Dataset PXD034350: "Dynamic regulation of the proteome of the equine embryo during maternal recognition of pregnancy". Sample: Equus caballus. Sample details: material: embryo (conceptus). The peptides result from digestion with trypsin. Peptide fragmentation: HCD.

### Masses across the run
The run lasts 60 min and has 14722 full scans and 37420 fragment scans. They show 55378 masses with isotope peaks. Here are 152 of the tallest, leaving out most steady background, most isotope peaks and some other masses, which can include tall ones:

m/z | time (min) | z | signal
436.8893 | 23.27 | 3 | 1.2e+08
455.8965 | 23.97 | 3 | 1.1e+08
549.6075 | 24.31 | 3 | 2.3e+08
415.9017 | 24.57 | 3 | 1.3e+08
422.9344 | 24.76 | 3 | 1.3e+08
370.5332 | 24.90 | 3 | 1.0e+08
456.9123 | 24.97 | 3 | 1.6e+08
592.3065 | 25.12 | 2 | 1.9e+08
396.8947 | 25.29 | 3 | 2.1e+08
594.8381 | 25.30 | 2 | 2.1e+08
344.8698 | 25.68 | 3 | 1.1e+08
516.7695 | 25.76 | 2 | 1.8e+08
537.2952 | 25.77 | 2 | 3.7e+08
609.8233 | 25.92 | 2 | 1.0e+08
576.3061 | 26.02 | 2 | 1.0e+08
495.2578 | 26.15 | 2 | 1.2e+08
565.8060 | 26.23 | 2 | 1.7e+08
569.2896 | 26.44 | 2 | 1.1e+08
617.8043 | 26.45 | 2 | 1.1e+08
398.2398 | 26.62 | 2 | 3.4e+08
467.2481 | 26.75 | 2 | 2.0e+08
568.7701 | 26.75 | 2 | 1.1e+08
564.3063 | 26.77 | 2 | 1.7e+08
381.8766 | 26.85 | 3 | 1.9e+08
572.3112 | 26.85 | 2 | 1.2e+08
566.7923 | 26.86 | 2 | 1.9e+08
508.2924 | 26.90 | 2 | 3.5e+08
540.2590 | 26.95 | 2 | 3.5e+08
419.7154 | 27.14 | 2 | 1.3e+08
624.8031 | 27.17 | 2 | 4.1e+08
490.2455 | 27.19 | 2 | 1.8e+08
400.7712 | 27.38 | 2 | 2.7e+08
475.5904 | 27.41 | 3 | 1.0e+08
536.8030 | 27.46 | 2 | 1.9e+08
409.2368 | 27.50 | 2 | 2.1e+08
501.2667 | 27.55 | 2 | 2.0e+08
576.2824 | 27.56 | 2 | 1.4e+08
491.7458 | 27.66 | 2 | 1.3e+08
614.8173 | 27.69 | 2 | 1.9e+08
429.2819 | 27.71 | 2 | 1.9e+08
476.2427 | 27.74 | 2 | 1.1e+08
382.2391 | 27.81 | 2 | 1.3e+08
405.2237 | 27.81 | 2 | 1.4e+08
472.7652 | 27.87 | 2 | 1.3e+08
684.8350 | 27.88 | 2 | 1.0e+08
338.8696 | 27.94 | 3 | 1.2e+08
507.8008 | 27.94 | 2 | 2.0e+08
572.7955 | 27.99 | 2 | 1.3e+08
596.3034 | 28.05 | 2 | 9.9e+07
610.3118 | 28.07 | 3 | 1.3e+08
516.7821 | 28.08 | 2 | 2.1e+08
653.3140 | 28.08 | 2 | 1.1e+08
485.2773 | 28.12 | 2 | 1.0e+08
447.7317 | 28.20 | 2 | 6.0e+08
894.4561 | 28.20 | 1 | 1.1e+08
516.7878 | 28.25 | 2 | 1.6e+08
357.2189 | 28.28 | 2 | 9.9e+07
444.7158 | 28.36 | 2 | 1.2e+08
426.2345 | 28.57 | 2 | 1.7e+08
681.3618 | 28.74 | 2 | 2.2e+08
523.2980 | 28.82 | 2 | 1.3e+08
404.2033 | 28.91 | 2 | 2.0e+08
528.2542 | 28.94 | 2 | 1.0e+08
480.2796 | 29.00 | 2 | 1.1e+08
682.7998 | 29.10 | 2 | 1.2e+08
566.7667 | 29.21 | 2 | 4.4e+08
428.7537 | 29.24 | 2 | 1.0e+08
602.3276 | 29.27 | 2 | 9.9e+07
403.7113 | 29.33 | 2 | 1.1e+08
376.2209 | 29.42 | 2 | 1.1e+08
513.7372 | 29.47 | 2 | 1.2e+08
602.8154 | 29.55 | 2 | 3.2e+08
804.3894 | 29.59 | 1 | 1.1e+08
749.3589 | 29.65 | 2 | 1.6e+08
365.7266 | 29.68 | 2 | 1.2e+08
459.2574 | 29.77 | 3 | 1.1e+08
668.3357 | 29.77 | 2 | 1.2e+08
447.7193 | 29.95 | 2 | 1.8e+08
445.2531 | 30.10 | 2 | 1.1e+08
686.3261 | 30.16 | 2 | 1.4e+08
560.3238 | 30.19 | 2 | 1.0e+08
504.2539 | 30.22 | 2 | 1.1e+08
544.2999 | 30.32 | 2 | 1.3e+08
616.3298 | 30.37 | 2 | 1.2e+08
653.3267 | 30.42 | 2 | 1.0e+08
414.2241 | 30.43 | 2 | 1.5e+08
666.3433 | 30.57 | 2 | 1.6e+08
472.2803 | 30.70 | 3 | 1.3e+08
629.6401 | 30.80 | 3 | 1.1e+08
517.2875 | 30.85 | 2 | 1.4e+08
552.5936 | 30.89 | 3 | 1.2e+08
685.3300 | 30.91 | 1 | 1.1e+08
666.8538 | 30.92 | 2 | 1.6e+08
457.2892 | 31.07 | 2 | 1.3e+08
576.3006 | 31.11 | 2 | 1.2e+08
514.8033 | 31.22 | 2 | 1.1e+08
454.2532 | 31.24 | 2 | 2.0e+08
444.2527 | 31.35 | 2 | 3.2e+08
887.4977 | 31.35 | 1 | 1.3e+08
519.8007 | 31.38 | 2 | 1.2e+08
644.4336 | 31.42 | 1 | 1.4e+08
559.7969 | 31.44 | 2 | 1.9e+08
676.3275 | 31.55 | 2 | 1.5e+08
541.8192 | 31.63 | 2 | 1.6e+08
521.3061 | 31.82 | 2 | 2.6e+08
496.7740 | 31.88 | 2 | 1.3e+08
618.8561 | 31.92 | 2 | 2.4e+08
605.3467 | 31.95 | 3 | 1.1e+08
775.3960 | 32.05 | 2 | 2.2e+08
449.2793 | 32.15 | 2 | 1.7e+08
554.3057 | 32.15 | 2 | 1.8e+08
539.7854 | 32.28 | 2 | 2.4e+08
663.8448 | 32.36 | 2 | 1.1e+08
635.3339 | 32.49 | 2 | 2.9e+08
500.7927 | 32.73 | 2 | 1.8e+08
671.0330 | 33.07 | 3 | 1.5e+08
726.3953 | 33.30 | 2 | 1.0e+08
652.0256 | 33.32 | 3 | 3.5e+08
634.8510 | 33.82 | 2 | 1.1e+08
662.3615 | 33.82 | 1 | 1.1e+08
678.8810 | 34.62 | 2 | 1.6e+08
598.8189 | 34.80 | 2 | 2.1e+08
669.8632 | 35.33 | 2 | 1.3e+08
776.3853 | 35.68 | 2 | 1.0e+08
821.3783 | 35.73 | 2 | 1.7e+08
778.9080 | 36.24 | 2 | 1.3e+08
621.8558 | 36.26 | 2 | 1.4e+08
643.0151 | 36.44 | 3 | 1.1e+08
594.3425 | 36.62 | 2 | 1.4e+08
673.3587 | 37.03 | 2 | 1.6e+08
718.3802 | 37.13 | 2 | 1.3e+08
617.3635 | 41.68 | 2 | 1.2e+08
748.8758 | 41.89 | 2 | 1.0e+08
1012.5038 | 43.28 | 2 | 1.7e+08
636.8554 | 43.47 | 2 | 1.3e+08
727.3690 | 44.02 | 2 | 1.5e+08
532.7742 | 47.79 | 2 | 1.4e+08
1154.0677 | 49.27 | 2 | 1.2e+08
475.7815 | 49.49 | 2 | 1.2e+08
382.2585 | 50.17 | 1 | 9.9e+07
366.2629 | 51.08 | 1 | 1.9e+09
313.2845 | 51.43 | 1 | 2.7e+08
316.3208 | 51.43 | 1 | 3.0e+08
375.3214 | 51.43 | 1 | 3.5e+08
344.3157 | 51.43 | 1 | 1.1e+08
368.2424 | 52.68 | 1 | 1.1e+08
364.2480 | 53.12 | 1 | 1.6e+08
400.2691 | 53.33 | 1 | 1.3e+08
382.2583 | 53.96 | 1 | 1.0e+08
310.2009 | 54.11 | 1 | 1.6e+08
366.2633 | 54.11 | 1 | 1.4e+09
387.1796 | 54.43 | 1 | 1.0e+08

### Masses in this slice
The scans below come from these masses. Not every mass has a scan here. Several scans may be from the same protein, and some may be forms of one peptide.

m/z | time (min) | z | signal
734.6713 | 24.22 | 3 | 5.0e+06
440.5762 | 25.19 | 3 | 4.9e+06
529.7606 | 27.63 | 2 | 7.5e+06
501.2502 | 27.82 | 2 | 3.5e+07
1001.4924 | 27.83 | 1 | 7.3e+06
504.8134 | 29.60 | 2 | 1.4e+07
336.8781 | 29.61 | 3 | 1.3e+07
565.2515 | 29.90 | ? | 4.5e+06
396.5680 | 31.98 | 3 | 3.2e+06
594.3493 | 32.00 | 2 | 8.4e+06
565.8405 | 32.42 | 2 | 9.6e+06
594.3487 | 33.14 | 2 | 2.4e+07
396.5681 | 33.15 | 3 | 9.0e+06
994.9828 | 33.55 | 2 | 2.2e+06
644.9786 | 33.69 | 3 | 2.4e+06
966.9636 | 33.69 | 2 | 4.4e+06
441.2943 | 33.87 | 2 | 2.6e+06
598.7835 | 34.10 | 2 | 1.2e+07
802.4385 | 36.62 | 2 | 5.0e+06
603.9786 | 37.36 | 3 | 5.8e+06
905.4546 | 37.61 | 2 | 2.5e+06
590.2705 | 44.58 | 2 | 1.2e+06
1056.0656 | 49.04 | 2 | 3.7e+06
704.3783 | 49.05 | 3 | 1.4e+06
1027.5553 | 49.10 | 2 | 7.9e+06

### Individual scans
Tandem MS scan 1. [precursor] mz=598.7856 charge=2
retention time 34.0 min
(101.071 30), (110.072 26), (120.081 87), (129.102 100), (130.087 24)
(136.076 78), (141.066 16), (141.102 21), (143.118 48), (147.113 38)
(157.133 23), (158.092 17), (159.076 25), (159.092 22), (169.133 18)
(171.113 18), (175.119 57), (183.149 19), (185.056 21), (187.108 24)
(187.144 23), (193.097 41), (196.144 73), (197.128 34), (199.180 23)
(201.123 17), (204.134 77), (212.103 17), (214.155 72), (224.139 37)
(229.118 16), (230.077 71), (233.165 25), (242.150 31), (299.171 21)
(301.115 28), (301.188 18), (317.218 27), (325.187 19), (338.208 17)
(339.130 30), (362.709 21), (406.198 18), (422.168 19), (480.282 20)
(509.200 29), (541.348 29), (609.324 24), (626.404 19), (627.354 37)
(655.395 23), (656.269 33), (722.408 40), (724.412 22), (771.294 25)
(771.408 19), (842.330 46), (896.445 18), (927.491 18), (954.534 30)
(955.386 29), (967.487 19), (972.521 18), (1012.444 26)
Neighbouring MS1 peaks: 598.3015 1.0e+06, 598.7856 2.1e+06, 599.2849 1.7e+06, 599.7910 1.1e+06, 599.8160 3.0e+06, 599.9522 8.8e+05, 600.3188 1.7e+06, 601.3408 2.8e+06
Identified fragments:
101.071 a1
120.081 F immonium
129.102 y1-H2O
130.087 y1-NH3
147.113 y1
214.155 a2
224.139 b2-H2O
242.150 b2
338.208 b3-NH3
422.168 y3
509.200 y4
656.269 y5
771.294 y6
842.330 y7
Match: QLLADFSC[+57.0215]DK
Match probability: 0.99

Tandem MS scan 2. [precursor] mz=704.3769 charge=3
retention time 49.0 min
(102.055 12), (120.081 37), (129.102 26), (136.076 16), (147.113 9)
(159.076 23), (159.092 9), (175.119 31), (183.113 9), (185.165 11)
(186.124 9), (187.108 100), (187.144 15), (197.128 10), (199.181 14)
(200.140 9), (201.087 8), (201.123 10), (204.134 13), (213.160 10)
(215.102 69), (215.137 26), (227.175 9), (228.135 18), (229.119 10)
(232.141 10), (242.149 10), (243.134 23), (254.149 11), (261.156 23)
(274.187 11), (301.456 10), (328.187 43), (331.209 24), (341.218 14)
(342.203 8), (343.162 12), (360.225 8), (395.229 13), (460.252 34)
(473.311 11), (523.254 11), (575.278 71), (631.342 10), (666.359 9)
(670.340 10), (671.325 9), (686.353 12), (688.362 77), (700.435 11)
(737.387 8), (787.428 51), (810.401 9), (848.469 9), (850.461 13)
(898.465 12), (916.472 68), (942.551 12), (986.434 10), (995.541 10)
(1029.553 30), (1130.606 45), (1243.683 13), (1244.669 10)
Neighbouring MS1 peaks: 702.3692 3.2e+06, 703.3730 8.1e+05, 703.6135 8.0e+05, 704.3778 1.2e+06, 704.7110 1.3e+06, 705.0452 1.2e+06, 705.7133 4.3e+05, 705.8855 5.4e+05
Identified fragments:
102.055 E immonium
175.119 y1
185.165 internal-VI-CO
187.108 a2
187.144 internal-TL-CO
197.128 internal-TL-H2O
199.181 internal-IL-CO
201.123 internal-LD-CO
213.160 internal-VI
215.102 b2
215.137 internal-TL
227.175 internal-IL
229.119 internal-LD
243.134 internal-LE
274.187 y2
328.187 b3
342.203 internal-ILD
343.162 internal-LDN
460.252 y3
575.278 y4
670.340 b6
688.362 y5
787.428 y6
898.465 y7-H2O
916.472 y7
1029.553 y8
1130.606 y9
1243.683 y10
Match: DVILDNPTLTLEVLDE[+57.0215]VR
Match probability: 0.70

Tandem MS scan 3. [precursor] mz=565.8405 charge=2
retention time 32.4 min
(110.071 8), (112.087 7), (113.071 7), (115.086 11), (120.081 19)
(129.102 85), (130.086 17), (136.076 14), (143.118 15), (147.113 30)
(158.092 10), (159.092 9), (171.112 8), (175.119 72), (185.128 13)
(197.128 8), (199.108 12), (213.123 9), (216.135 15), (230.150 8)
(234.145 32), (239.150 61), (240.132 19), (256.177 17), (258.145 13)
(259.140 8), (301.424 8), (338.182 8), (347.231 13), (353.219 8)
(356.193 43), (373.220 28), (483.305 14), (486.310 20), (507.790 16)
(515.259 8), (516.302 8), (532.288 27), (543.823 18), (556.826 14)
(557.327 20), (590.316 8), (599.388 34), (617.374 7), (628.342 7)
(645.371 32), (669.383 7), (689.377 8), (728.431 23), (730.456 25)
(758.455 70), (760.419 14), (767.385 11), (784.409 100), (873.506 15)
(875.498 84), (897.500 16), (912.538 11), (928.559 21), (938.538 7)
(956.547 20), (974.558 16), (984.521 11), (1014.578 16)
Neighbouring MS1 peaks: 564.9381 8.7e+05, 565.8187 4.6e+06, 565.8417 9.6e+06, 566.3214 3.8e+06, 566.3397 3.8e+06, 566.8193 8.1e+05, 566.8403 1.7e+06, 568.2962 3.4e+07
Identified fragments:
112.087 R-NH3 immonium
120.081 F immonium
158.092 y1-NH3
171.112 internal-PT-CO
175.119 y1
199.108 internal-PT
239.150 b2-NH3
256.177 b2
259.140 y2-NH3
356.193 y3-NH3
373.220 y3
507.790 y8-NH3 2+
515.259 b4-NH3
516.302 y8 2+
532.288 b4
557.327 prec-NH3 2+
599.388 y5
617.374 a5
628.342 b5-NH3
645.371 b5
728.431 y6
730.456 a6
758.455 b6
875.498 y7
938.538 b8-H2O
1014.578 y8-NH3
Match: VRFEILPTR
Match probability: 0.90

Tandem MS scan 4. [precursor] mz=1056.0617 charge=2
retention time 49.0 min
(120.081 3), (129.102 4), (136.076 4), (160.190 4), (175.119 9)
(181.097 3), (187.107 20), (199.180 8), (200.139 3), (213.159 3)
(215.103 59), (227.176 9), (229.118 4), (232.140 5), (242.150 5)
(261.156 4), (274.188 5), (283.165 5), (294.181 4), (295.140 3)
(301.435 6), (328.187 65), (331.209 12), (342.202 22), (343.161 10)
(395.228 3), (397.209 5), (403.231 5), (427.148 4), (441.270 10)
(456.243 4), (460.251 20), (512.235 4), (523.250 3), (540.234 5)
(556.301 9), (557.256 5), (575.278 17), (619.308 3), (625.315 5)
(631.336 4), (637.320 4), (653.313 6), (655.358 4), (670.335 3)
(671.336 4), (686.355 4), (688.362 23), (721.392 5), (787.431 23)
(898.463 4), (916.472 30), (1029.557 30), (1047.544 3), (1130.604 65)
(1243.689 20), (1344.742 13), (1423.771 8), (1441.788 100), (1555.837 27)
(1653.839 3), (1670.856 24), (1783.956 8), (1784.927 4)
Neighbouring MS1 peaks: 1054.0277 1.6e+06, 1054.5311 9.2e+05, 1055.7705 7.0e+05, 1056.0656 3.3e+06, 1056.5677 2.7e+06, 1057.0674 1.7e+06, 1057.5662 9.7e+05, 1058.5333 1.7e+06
Identified fragments:
175.119 y1
187.107 a2
199.180 internal-IL-CO
213.159 internal-VI
215.103 b2
227.176 internal-IL
229.118 internal-LD
274.188 y2
328.187 b3
342.202 internal-ILD
343.161 internal-LDN
441.270 b4
456.243 internal-ILDN
460.251 y3
556.301 b5
575.278 y4
653.313 b6-NH3
670.335 b6
671.336 y5-NH3
688.362 y5
721.392 y12 2+
787.431 y6
898.463 y7-H2O
916.472 y7
1029.557 y8
1047.544 prec-NH3 2+
1130.604 y9
1243.689 y10
1344.742 y11
1423.771 b13
1441.788 y12
1555.837 y13
1653.839 y14-NH3
1670.856 y14
1783.956 y15
Match: DVILDNPTLTLEVLDE[+57.0215]VR
Match probability: 0.45
Alternative assignments: DVILDNPTLTLEVLD[+57.0215]EVR - 0.25

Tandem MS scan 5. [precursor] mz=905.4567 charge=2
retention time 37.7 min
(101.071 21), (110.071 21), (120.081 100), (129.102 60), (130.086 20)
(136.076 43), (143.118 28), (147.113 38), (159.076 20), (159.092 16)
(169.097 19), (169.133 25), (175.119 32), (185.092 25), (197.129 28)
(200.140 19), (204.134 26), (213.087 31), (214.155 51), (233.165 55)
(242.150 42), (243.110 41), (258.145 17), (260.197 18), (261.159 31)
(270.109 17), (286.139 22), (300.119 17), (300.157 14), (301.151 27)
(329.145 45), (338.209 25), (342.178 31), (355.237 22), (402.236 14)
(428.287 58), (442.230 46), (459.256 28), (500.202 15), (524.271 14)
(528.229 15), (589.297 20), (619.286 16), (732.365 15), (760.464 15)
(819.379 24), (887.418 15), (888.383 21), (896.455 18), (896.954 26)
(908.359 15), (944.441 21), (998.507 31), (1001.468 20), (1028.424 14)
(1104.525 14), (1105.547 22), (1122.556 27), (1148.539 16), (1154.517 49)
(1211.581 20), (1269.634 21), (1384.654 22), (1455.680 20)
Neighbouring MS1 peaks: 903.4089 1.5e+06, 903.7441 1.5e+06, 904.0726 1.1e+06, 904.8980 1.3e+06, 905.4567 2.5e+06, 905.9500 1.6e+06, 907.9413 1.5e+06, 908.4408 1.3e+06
Identified fragments:
101.071 a1
120.081 F immonium
129.102 y1-H2O
130.086 y1-NH3
147.113 y1
214.155 a2
242.150 b2
260.197 y2
300.157 internal-LAD
338.209 b3-NH3
355.237 b3
428.287 y4
524.271 b5-NH3
760.464 y6
896.455 prec-H2O 2+
896.954 prec-NH3 2+
1105.547 y9-NH3
1122.556 y9
1269.634 y10
1384.654 y11
1455.680 y12
Match: QLLADFSC[+57.0215]DK[+57.0215]FPAIK
Match probability: 0.35
Alternative assignments: QLLADFSC[+57.0215]D[+57.0215]KFPAIK - 0.05

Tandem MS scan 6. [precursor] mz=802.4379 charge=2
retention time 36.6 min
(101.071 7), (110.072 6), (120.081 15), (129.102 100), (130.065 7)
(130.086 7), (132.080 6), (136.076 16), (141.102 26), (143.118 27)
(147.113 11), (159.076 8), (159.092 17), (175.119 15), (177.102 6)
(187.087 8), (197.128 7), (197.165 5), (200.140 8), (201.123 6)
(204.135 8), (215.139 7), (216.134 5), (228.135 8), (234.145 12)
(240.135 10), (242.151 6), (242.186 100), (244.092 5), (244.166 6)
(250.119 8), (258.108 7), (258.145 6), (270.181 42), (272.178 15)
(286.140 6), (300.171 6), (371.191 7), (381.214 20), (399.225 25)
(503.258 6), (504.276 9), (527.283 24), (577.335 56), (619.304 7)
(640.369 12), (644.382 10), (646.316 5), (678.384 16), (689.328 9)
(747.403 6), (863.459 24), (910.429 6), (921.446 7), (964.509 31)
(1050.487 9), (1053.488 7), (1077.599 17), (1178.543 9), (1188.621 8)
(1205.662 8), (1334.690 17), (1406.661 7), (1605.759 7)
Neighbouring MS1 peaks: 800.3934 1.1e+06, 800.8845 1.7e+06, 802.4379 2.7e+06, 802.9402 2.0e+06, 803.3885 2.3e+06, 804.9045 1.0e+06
Identified fragments: none made
Match: unidentified

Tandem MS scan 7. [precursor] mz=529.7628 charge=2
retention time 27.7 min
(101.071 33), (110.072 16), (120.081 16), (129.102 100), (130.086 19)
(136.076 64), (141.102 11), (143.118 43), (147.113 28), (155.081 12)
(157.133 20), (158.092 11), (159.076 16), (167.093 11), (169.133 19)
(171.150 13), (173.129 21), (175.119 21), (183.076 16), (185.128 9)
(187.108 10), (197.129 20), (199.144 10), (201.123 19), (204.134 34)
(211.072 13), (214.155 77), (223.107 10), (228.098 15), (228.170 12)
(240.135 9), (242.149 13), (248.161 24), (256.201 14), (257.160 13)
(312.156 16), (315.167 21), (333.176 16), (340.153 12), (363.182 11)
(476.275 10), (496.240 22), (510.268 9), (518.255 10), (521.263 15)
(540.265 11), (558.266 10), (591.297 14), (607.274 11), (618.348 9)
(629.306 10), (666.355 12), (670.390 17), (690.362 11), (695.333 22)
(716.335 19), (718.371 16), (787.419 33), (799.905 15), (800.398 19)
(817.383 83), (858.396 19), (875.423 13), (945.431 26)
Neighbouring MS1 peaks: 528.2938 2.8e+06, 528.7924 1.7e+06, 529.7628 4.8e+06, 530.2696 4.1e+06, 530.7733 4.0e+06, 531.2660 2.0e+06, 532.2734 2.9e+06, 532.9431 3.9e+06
Identified fragments:
101.071 Q immonium
129.102 y1-H2O
130.086 y1-NH3
136.076 Y immonium
147.113 y1
173.129 a2
201.123 b2
315.167 y2-H2O
333.176 y2
496.240 y3
607.274 y4-NH3
695.333 y5
858.396 y6
945.431 y7
Match: ISYAQYE[+57.0215]K
Match probability: 0.75

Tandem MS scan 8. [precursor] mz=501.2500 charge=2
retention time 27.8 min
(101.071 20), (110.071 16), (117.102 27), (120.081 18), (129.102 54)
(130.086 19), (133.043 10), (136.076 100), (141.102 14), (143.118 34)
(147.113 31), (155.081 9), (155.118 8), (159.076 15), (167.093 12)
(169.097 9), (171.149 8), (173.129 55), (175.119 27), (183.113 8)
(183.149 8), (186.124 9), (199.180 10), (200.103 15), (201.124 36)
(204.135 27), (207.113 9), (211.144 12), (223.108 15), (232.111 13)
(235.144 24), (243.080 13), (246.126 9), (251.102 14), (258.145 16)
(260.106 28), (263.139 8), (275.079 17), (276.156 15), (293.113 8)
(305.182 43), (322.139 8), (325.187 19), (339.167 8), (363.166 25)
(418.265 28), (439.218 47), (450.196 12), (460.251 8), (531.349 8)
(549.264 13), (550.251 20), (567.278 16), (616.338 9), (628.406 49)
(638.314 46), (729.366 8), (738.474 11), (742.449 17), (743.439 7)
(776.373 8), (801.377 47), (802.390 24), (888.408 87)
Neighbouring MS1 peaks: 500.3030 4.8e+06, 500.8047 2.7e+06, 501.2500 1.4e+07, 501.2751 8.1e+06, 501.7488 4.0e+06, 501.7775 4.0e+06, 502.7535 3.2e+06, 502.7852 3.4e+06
Identified fragments:
101.071 Q immonium
129.102 y1-H2O
130.086 y1-NH3
136.076 Y immonium
147.113 y1
173.129 a2
183.113 b2-H2O
200.103 internal-AQ
201.124 b2
223.108 internal-SY-CO
251.102 internal-SY
258.145 y2-H2O
276.156 y2
293.113 internal-YE
322.139 internal-SYA
363.166 internal-YAQ
439.218 y3
450.196 internal-SYAQ
549.264 y4-H2O
550.251 y4-NH3
567.278 y4
638.314 y5
801.377 y6
888.408 y7
Match: ISYAQYEK
Match probability: 0.99

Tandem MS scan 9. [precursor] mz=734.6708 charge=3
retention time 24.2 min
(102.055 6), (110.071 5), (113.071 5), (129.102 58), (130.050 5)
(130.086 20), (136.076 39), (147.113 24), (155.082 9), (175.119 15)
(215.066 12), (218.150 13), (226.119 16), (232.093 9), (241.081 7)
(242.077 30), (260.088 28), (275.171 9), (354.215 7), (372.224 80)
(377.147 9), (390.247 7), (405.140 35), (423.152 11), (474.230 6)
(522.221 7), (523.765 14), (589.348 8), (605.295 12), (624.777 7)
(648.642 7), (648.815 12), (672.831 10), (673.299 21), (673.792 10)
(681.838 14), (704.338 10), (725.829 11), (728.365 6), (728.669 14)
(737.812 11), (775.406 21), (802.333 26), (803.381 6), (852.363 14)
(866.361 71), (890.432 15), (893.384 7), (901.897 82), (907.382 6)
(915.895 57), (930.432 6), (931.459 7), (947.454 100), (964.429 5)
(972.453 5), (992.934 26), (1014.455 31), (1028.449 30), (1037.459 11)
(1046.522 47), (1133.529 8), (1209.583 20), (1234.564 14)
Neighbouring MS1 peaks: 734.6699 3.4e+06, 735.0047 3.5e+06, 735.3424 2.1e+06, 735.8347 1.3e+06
Identified fragments:
102.055 a1
129.102 y1-H2O
130.050 b1
130.086 y1-NH3
147.113 y1
218.150 y2
226.119 internal-PGA
241.081 b2-H2O
275.171 y3
354.215 y4-H2O
372.224 y4
648.642 y18 3+
728.365 y13 2+
728.669 prec-H2O 3+
737.812 b13 2+
802.333 b14 2+
866.361 b15 2+
907.382 b16-NH3 2+
915.895 b16 2+
964.429 b17 2+
972.453 y9
992.934 b18 2+
1028.449 b19 2+
Match: [+42.0106]-SESNSAERGNRDEEQVPGAK
Match probability: 0.99

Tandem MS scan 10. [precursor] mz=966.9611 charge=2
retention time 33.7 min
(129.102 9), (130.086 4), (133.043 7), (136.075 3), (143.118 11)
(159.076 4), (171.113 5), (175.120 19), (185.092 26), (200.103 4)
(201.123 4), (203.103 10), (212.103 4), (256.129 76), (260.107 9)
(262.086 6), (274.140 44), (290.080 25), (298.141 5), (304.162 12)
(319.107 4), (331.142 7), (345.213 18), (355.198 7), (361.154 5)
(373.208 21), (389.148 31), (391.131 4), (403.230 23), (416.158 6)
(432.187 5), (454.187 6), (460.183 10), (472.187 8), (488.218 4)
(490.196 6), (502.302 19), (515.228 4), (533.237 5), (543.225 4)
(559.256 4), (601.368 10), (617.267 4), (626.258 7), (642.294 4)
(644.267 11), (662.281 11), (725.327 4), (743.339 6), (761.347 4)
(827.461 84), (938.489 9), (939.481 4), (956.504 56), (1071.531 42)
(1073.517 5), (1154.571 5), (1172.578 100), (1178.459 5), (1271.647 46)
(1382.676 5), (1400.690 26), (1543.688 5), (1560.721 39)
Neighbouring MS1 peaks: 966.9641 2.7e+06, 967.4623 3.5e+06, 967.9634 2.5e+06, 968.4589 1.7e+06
Identified fragments:
133.043 C(cam) immonium
143.118 internal-AV-CO
171.113 internal-AV
175.120 y1
185.092 b2-H2O
201.123 internal-VT
203.103 b2
256.129 b3-H2O
260.107 internal-VC[+57.0215]
262.086 internal-C[+57.0215]Q[+0.9840]-CO
274.140 b3
290.080 internal-C[+57.0215]Q[+0.9840]
304.162 y2
331.142 internal-AVC[+57.0215]
345.213 a4
355.198 b4-H2O
373.208 b4
389.148 internal-VC[+57.0215]Q[+0.9840]
403.230 y3
460.183 internal-AVC[+57.0215]Q[+0.9840]
488.218 internal-VC[+57.0215]Q[+0.9840]V
490.196 internal-C[+57.0215]Q[+0.9840]VT
502.302 y4
515.228 b5-H2O
533.237 b5
601.368 y5
644.267 b6-H2O
662.281 b6
743.339 b7-H2O
761.347 b7
827.461 y7
938.489 y8-H2O
939.481 y8-NH3
956.504 y8
1071.531 y9
1154.571 y10-H2O
1172.578 y10
1271.647 y11
1382.676 y12-H2O
1400.690 y12
1543.688 y13-NH3
1560.721 y13
Match: TTAVC[+57.0215]Q[+0.9840]VTDEPEVVVER
Match probability: 0.99

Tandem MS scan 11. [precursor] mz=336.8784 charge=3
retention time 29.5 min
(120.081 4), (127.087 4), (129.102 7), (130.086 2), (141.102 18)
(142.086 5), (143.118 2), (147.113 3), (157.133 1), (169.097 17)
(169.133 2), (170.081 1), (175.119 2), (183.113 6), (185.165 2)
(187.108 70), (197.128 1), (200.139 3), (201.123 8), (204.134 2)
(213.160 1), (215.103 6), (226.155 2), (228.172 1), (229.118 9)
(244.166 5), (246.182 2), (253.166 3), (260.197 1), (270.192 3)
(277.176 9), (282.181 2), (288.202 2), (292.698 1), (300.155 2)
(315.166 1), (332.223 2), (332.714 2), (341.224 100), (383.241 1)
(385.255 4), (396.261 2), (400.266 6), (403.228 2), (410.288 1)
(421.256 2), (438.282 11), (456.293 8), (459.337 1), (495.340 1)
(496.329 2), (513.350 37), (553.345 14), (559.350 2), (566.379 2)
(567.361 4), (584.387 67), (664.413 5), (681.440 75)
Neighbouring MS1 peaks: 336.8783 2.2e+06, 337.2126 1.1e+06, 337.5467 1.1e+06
Identified fragments:
129.102 y1-H2O
130.086 y1-NH3
141.102 internal-PA-CO
147.113 y1
169.097 internal-PA
169.133 internal-VP-CO
187.108 internal-DV-CO
197.128 internal-VP
201.123 a2
215.103 internal-DV
226.155 y2-H2O
229.118 b2
244.166 y2
270.192 internal-LR
282.181 internal-PAL
292.698 y5 2+
332.714 y6-NH3 2+
341.224 y6 2+
400.266 y3
438.282 internal-PALR
495.340 y4-H2O
496.329 y4-NH3
513.350 y4
567.361 y5-NH3
584.387 y5
664.413 y6-NH3
681.440 y6
Match: IDVPALRPK
Match probability: 0.99

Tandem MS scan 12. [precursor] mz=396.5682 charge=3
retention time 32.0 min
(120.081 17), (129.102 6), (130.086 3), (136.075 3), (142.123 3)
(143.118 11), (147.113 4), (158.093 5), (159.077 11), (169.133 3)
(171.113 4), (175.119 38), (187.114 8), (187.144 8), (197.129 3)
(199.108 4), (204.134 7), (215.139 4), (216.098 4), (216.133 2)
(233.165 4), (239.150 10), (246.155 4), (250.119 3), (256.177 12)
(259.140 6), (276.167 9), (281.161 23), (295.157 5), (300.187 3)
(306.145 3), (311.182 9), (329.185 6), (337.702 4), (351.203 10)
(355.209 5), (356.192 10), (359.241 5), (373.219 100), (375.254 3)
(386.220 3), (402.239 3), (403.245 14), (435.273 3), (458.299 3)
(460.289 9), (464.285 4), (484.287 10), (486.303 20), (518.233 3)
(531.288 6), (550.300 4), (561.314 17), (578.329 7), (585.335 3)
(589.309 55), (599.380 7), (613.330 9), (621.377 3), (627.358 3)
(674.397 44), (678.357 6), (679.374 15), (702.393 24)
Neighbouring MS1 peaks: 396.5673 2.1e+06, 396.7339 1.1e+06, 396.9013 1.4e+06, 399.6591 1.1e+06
Relative to scan 3, this peptide measures about 57.02 Da heavier. Shared peaks include that scan's b2, y1 and y3. Moved by the same mass: that scan's b4 to 589.309, b5 to 702.393.
Identified fragments:
120.081 b2-NH3 2+
158.093 y1-NH3
171.113 internal-PT-CO
175.119 y1
187.114 y3 2+
199.108 internal-PT
239.150 b2-NH3
256.177 b2
259.140 y2-NH3
276.167 y2
295.157 b4 2+
355.209 y3-H2O
356.192 y3-NH3
373.219 y3
375.254 a3
386.220 b3-NH3
403.245 b3
486.303 y4
561.314 a4
589.309 b4
674.397 a5
702.393 b5
Match: VRFE[+57.0215]ILPTR
Match probability: 0.90

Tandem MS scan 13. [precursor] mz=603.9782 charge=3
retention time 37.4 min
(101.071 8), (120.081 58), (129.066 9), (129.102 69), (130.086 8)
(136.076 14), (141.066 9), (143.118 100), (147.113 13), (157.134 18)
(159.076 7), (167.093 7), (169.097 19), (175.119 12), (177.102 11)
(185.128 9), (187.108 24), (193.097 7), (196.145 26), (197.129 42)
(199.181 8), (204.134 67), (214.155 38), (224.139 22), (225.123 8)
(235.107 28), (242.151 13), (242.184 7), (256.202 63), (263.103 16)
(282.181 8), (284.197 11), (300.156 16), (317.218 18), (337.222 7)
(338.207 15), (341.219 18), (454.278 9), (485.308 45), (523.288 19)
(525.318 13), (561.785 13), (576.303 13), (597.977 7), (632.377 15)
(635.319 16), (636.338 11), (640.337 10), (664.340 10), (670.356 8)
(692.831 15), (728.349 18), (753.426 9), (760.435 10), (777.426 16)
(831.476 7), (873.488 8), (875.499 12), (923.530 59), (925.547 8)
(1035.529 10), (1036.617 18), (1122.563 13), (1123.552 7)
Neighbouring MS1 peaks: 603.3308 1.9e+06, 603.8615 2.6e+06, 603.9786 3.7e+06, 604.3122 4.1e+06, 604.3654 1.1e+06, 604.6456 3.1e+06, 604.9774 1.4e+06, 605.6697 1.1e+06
Identified fragments: none made
Match: unknown

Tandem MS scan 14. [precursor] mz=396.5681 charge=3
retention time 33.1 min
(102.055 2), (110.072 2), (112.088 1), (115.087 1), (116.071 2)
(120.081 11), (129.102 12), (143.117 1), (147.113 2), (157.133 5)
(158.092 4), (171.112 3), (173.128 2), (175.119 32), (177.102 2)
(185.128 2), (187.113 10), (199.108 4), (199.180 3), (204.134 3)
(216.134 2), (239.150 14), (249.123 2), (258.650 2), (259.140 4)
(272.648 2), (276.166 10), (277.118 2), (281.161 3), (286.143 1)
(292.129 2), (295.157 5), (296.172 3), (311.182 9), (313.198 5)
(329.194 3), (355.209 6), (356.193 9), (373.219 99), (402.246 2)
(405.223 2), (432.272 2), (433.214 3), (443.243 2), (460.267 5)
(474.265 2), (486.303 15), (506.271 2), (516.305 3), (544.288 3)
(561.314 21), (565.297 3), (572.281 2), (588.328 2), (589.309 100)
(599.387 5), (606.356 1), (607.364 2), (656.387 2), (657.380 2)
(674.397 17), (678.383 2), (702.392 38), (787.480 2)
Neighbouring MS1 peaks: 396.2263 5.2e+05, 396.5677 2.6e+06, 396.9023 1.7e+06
The same precursor as scan 12. A modification may sit on another residue here, which would move the fragments between the two sites. Recurring here: scan 12's b4, b4 2+, b5, y1, y2, y3, y3 2+ and y4.
Identified fragments:
102.055 E immonium
112.088 R-NH3 immonium
120.081 F immonium
129.102 a1
158.092 y1-NH3
171.112 internal-PT-CO
175.119 y1
187.113 y3 2+
199.108 internal-PT
249.123 internal-FE-CO
259.140 y2-NH3
276.166 y2
277.118 internal-FE
295.157 b4 2+
296.172 b2-NH3
313.198 b2
355.209 y3-H2O
356.193 y3-NH3
373.219 y3
432.272 a3
443.243 b3-NH3
460.267 b3
486.303 y4
516.305 y8 2+
561.314 a4
572.281 b4-NH3
589.309 b4
599.387 y5
674.397 a5
702.392 b5
Match: [+57.0215]-VRFEILPTR
Match probability: 0.90

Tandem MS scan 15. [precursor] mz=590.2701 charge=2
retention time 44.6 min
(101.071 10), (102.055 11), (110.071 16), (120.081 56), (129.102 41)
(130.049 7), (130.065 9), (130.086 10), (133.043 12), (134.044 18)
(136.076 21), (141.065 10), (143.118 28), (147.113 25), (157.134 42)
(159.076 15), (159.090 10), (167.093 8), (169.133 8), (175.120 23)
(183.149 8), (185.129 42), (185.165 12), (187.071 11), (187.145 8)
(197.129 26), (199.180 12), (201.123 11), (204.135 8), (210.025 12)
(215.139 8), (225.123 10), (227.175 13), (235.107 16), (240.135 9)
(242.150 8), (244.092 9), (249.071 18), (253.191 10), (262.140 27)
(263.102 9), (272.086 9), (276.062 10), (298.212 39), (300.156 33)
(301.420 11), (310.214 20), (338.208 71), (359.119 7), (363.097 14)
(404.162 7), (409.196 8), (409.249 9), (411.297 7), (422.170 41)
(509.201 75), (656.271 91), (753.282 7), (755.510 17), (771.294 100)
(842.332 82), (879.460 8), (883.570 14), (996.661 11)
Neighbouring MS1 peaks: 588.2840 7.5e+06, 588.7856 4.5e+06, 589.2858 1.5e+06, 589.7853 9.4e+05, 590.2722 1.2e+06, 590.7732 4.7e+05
Relative to scan 1, the neutral mass is about 17.03 Da lighter. The peaks in common include scan 1's y1, y3, y4, y5, y6 and y7. Shifted by that mass: scan 1's b2 to 225.123.
Identified fragments:
101.071 Q immonium
120.081 F immonium
129.102 y1-H2O
130.086 y1-NH3
133.043 C(cam) immonium
147.113 y1
157.134 internal-LA-CO
159.076 internal-AD-CO
185.129 internal-LA
187.071 internal-AD
197.129 a2
199.180 internal-LL-CO
225.123 b2
227.175 internal-LL
235.107 internal-FS
262.140 y2
263.102 internal-DF
276.062 internal-C[+57.0215]D
298.212 internal-LLA
300.156 internal-LAD
310.214 a3
338.208 b3
363.097 internal-SC[+57.0215]D
404.162 y3-H2O
409.249 b4
422.170 y3
509.201 y4
656.271 y5
753.282 y6-H2O
771.294 y6
842.332 y7
Match: [-17.0265]-QLLADFSC[+57.0215]DK
Match probability: 0.99

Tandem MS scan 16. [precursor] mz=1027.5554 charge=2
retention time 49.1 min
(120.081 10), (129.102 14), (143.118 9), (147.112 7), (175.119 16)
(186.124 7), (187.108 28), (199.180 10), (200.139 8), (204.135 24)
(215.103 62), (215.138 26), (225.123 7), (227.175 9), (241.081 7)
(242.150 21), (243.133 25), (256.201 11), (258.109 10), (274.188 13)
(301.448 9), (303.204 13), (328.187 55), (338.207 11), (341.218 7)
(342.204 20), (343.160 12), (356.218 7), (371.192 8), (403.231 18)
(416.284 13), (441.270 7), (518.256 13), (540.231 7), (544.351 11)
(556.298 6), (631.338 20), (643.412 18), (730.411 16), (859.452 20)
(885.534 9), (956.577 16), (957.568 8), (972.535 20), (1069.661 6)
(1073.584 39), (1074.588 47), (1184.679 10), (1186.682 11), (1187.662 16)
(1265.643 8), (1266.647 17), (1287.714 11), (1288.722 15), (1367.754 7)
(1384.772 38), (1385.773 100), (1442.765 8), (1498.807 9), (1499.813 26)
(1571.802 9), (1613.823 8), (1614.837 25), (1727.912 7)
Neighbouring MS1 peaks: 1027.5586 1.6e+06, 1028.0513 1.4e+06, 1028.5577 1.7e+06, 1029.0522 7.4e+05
Identified fragments:
175.119 y1
187.108 a2
215.103 b2
274.188 y2
328.187 b3
342.204 internal-ILD
343.160 internal-LDN
403.231 y3
441.270 b4
518.256 y4
556.298 b5
631.338 y5
730.411 y6
859.452 y7
972.535 y8
1073.584 y9
1074.588 y9 isotope
1186.682 y10
1287.714 y11
1288.722 y11 isotope
1367.754 y12-NH3
1384.772 y12
1498.807 y13
1613.823 y14
Match: DVILDNPTLTLEVLDEVR
Match probability: 0.99

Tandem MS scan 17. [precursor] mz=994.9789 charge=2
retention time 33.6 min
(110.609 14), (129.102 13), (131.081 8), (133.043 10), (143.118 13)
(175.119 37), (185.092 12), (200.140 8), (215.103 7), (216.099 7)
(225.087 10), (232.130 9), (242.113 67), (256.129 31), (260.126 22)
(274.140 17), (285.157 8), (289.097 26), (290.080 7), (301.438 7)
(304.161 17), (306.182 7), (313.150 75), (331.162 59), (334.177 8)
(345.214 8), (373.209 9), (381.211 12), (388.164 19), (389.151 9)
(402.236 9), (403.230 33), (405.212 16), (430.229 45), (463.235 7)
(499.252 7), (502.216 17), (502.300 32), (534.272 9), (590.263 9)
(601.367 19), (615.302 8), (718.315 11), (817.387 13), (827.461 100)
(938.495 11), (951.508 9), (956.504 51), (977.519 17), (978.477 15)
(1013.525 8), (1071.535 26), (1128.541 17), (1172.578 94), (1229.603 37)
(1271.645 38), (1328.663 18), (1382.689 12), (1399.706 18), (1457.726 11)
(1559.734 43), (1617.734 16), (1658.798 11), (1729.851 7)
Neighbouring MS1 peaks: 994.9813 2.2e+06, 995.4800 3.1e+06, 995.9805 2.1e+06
Against scan 10, this peptide measures about 56.04 Da heavier. Recurring here: scan 10's y3, y4, y5, y7, y8, y9, y10 and y11. Shifted by that mass: scan 10's b6 to 718.315, b7 to 817.387.
Identified fragments:
131.081 a1
133.043 C(cam) immonium
175.119 y1
232.130 a2
242.113 b2-H2O
260.126 b2
289.097 internal-C[+57.0215]Q
304.161 y2
313.150 b3-H2O
331.162 b3
388.164 internal-VC[+57.0215]Q
402.236 a4
403.230 y3
430.229 b4
502.300 y4
590.263 b5
601.367 y5
718.315 b6
817.387 b7
827.461 y7
938.495 y8-H2O
956.504 y8
1071.535 y9
1172.578 y10
1271.645 y11
1382.689 y12-NH3
1399.706 y12
1559.734 y13
1658.798 y14
1729.851 y15
Match: [+57.0215]-TTAVC[+57.0215]QVTDEPEVVVER
Match probability: 0.75

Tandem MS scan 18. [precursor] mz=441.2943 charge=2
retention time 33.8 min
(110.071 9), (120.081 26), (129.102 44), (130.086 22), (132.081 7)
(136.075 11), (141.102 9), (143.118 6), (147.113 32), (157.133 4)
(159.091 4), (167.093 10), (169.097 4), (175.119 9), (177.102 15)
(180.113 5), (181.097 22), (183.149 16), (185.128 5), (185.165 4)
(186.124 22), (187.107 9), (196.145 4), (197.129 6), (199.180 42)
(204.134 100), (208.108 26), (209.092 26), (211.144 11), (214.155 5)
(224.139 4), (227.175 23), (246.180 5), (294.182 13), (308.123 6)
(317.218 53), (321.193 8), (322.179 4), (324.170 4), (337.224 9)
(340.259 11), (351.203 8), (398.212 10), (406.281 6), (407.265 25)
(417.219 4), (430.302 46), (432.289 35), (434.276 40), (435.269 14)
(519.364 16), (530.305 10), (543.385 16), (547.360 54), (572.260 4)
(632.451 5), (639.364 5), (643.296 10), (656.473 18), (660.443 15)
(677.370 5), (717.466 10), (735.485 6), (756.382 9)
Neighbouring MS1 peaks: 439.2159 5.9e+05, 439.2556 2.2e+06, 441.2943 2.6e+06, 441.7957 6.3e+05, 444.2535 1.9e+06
Identified fragments:
129.102 y1-H2O
130.086 y1-NH3
147.113 y1
183.149 internal-PL-CO
186.124 y2-H2O
187.107 y2-NH3
199.180 internal-LI-CO
204.134 y2
208.108 b2-H2O
209.092 b2-NH3
211.144 internal-PL
227.175 internal-LI
317.218 y3
321.193 b3-H2O
322.179 b3-NH3
340.259 internal-LII
430.302 y4
432.289 prec-H2O 2+
434.276 b4-H2O
543.385 y5
547.360 b5-H2O
656.473 y6
660.443 b6-H2O
717.466 b7-H2O
Match: QPLIIIGK
Match probability: 0.99

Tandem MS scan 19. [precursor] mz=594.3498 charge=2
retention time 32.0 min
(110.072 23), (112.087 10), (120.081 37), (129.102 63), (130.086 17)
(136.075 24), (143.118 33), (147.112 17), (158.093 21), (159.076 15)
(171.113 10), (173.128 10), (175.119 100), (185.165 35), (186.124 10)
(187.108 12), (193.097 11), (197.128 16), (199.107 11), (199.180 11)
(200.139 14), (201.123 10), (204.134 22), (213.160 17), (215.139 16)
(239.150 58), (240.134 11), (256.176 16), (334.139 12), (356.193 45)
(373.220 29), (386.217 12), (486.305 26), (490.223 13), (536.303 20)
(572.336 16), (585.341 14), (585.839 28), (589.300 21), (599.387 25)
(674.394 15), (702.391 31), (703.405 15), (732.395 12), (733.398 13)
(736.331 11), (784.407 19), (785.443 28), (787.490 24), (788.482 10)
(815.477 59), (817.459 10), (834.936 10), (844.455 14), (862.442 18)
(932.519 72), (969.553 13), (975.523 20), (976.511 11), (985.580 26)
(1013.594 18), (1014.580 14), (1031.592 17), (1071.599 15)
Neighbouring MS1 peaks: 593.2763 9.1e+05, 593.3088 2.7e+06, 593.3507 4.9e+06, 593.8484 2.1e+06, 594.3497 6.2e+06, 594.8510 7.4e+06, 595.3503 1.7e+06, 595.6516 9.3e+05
The same neutral mass as scan 12, at another charge and at about the same time. Recurring here: scan 12's b2, b5, y1, y3 and y4.
Identified fragments:
112.087 R-NH3 immonium
120.081 F immonium
158.093 y1-NH3
171.113 internal-PT-CO
175.119 y1
199.107 internal-PT
239.150 b2-NH3
256.176 b2
334.139 internal-FE[+57.0215]
356.193 y3-NH3
373.220 y3
386.217 b3-NH3
486.305 y4
536.303 y8-NH3 2+
585.341 prec-H2O 2+
585.839 prec-NH3 2+
599.387 y5
674.394 a5
702.391 b5
785.443 y6
815.477 b6
932.519 y7
1071.599 y8-NH3
Match: VRFE[+57.0215]ILPTR
Match probability: 0.90

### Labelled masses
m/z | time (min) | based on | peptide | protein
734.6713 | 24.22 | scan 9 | [+42.0106]-SESNSAERGNRDEEQVPGAK | HACL1
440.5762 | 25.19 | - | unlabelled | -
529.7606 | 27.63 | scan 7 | ISYAQYE[+57.0215]K (uncertain) | TGM3, if the peptide is right
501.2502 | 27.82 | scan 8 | ISYAQYEK | TGM3
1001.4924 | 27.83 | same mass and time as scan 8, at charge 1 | ISYAQYEK | TGM3
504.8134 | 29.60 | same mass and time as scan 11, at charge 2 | IDVPALRPK | TGM3
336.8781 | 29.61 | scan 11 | IDVPALRPK | TGM3
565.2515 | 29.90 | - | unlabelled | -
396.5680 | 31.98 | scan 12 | VRFE[+57.0215]ILPTR | TGM3
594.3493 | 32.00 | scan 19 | VRFE[+57.0215]ILPTR | TGM3
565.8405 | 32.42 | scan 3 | VRFEILPTR | TGM3
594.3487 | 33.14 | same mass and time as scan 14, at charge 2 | [+57.0215]-VRFEILPTR | TGM3
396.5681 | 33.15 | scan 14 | [+57.0215]-VRFEILPTR | TGM3
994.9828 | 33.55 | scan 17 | [+57.0215]-TTAVC[+57.0215]QVTDEPEVVVER (uncertain) | TGM3, if the peptide is right
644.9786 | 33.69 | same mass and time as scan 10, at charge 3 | TTAVC[+57.0215]Q[+0.9840]VTDEPEVVVER | TGM3
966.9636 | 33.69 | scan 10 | TTAVC[+57.0215]Q[+0.9840]VTDEPEVVVER | TGM3
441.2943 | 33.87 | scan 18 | QPLIIIGK | HACL1
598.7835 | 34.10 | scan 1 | QLLADFSC[+57.0215]DK | TGM3
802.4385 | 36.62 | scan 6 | unlabelled | -
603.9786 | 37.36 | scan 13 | unlabelled | -
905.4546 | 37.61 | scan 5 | QLLADFSC[+57.0215]DK[+57.0215]FPAIK (only a guess) | TGM3, if the peptide is right
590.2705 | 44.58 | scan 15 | [-17.0265]-QLLADFSC[+57.0215]DK | TGM3
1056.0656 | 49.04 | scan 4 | DVILDNPTLTLEVLDE[+57.0215]VR (only a guess) | TGM3, if the peptide is right
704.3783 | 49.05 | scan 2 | DVILDNPTLTLEVLDE[+57.0215]VR (uncertain) | TGM3, if the peptide is right
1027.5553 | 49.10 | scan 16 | DVILDNPTLTLEVLDEVR | TGM3

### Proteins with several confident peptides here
- Scans 1, 3, 8, 10, 11, 12, 14, 15, 16 and 19: 6 peptides of protein-glutamine gamma-glutamyltransferase (TGM3, F6YMM5). These scans cover residues 556-563, 573-607, 645-653, 658-666 and 671-680 of its 694 residues. Scans 2, 4, 5, 7 and 17 may belong here too.
- Scans 9 and 18: 2 peptides of 2-hydroxyacyl-CoA lyase 1 (HACL1, F6WII8). These scans cover residues 2-21 and 218-225 of its 594 residues.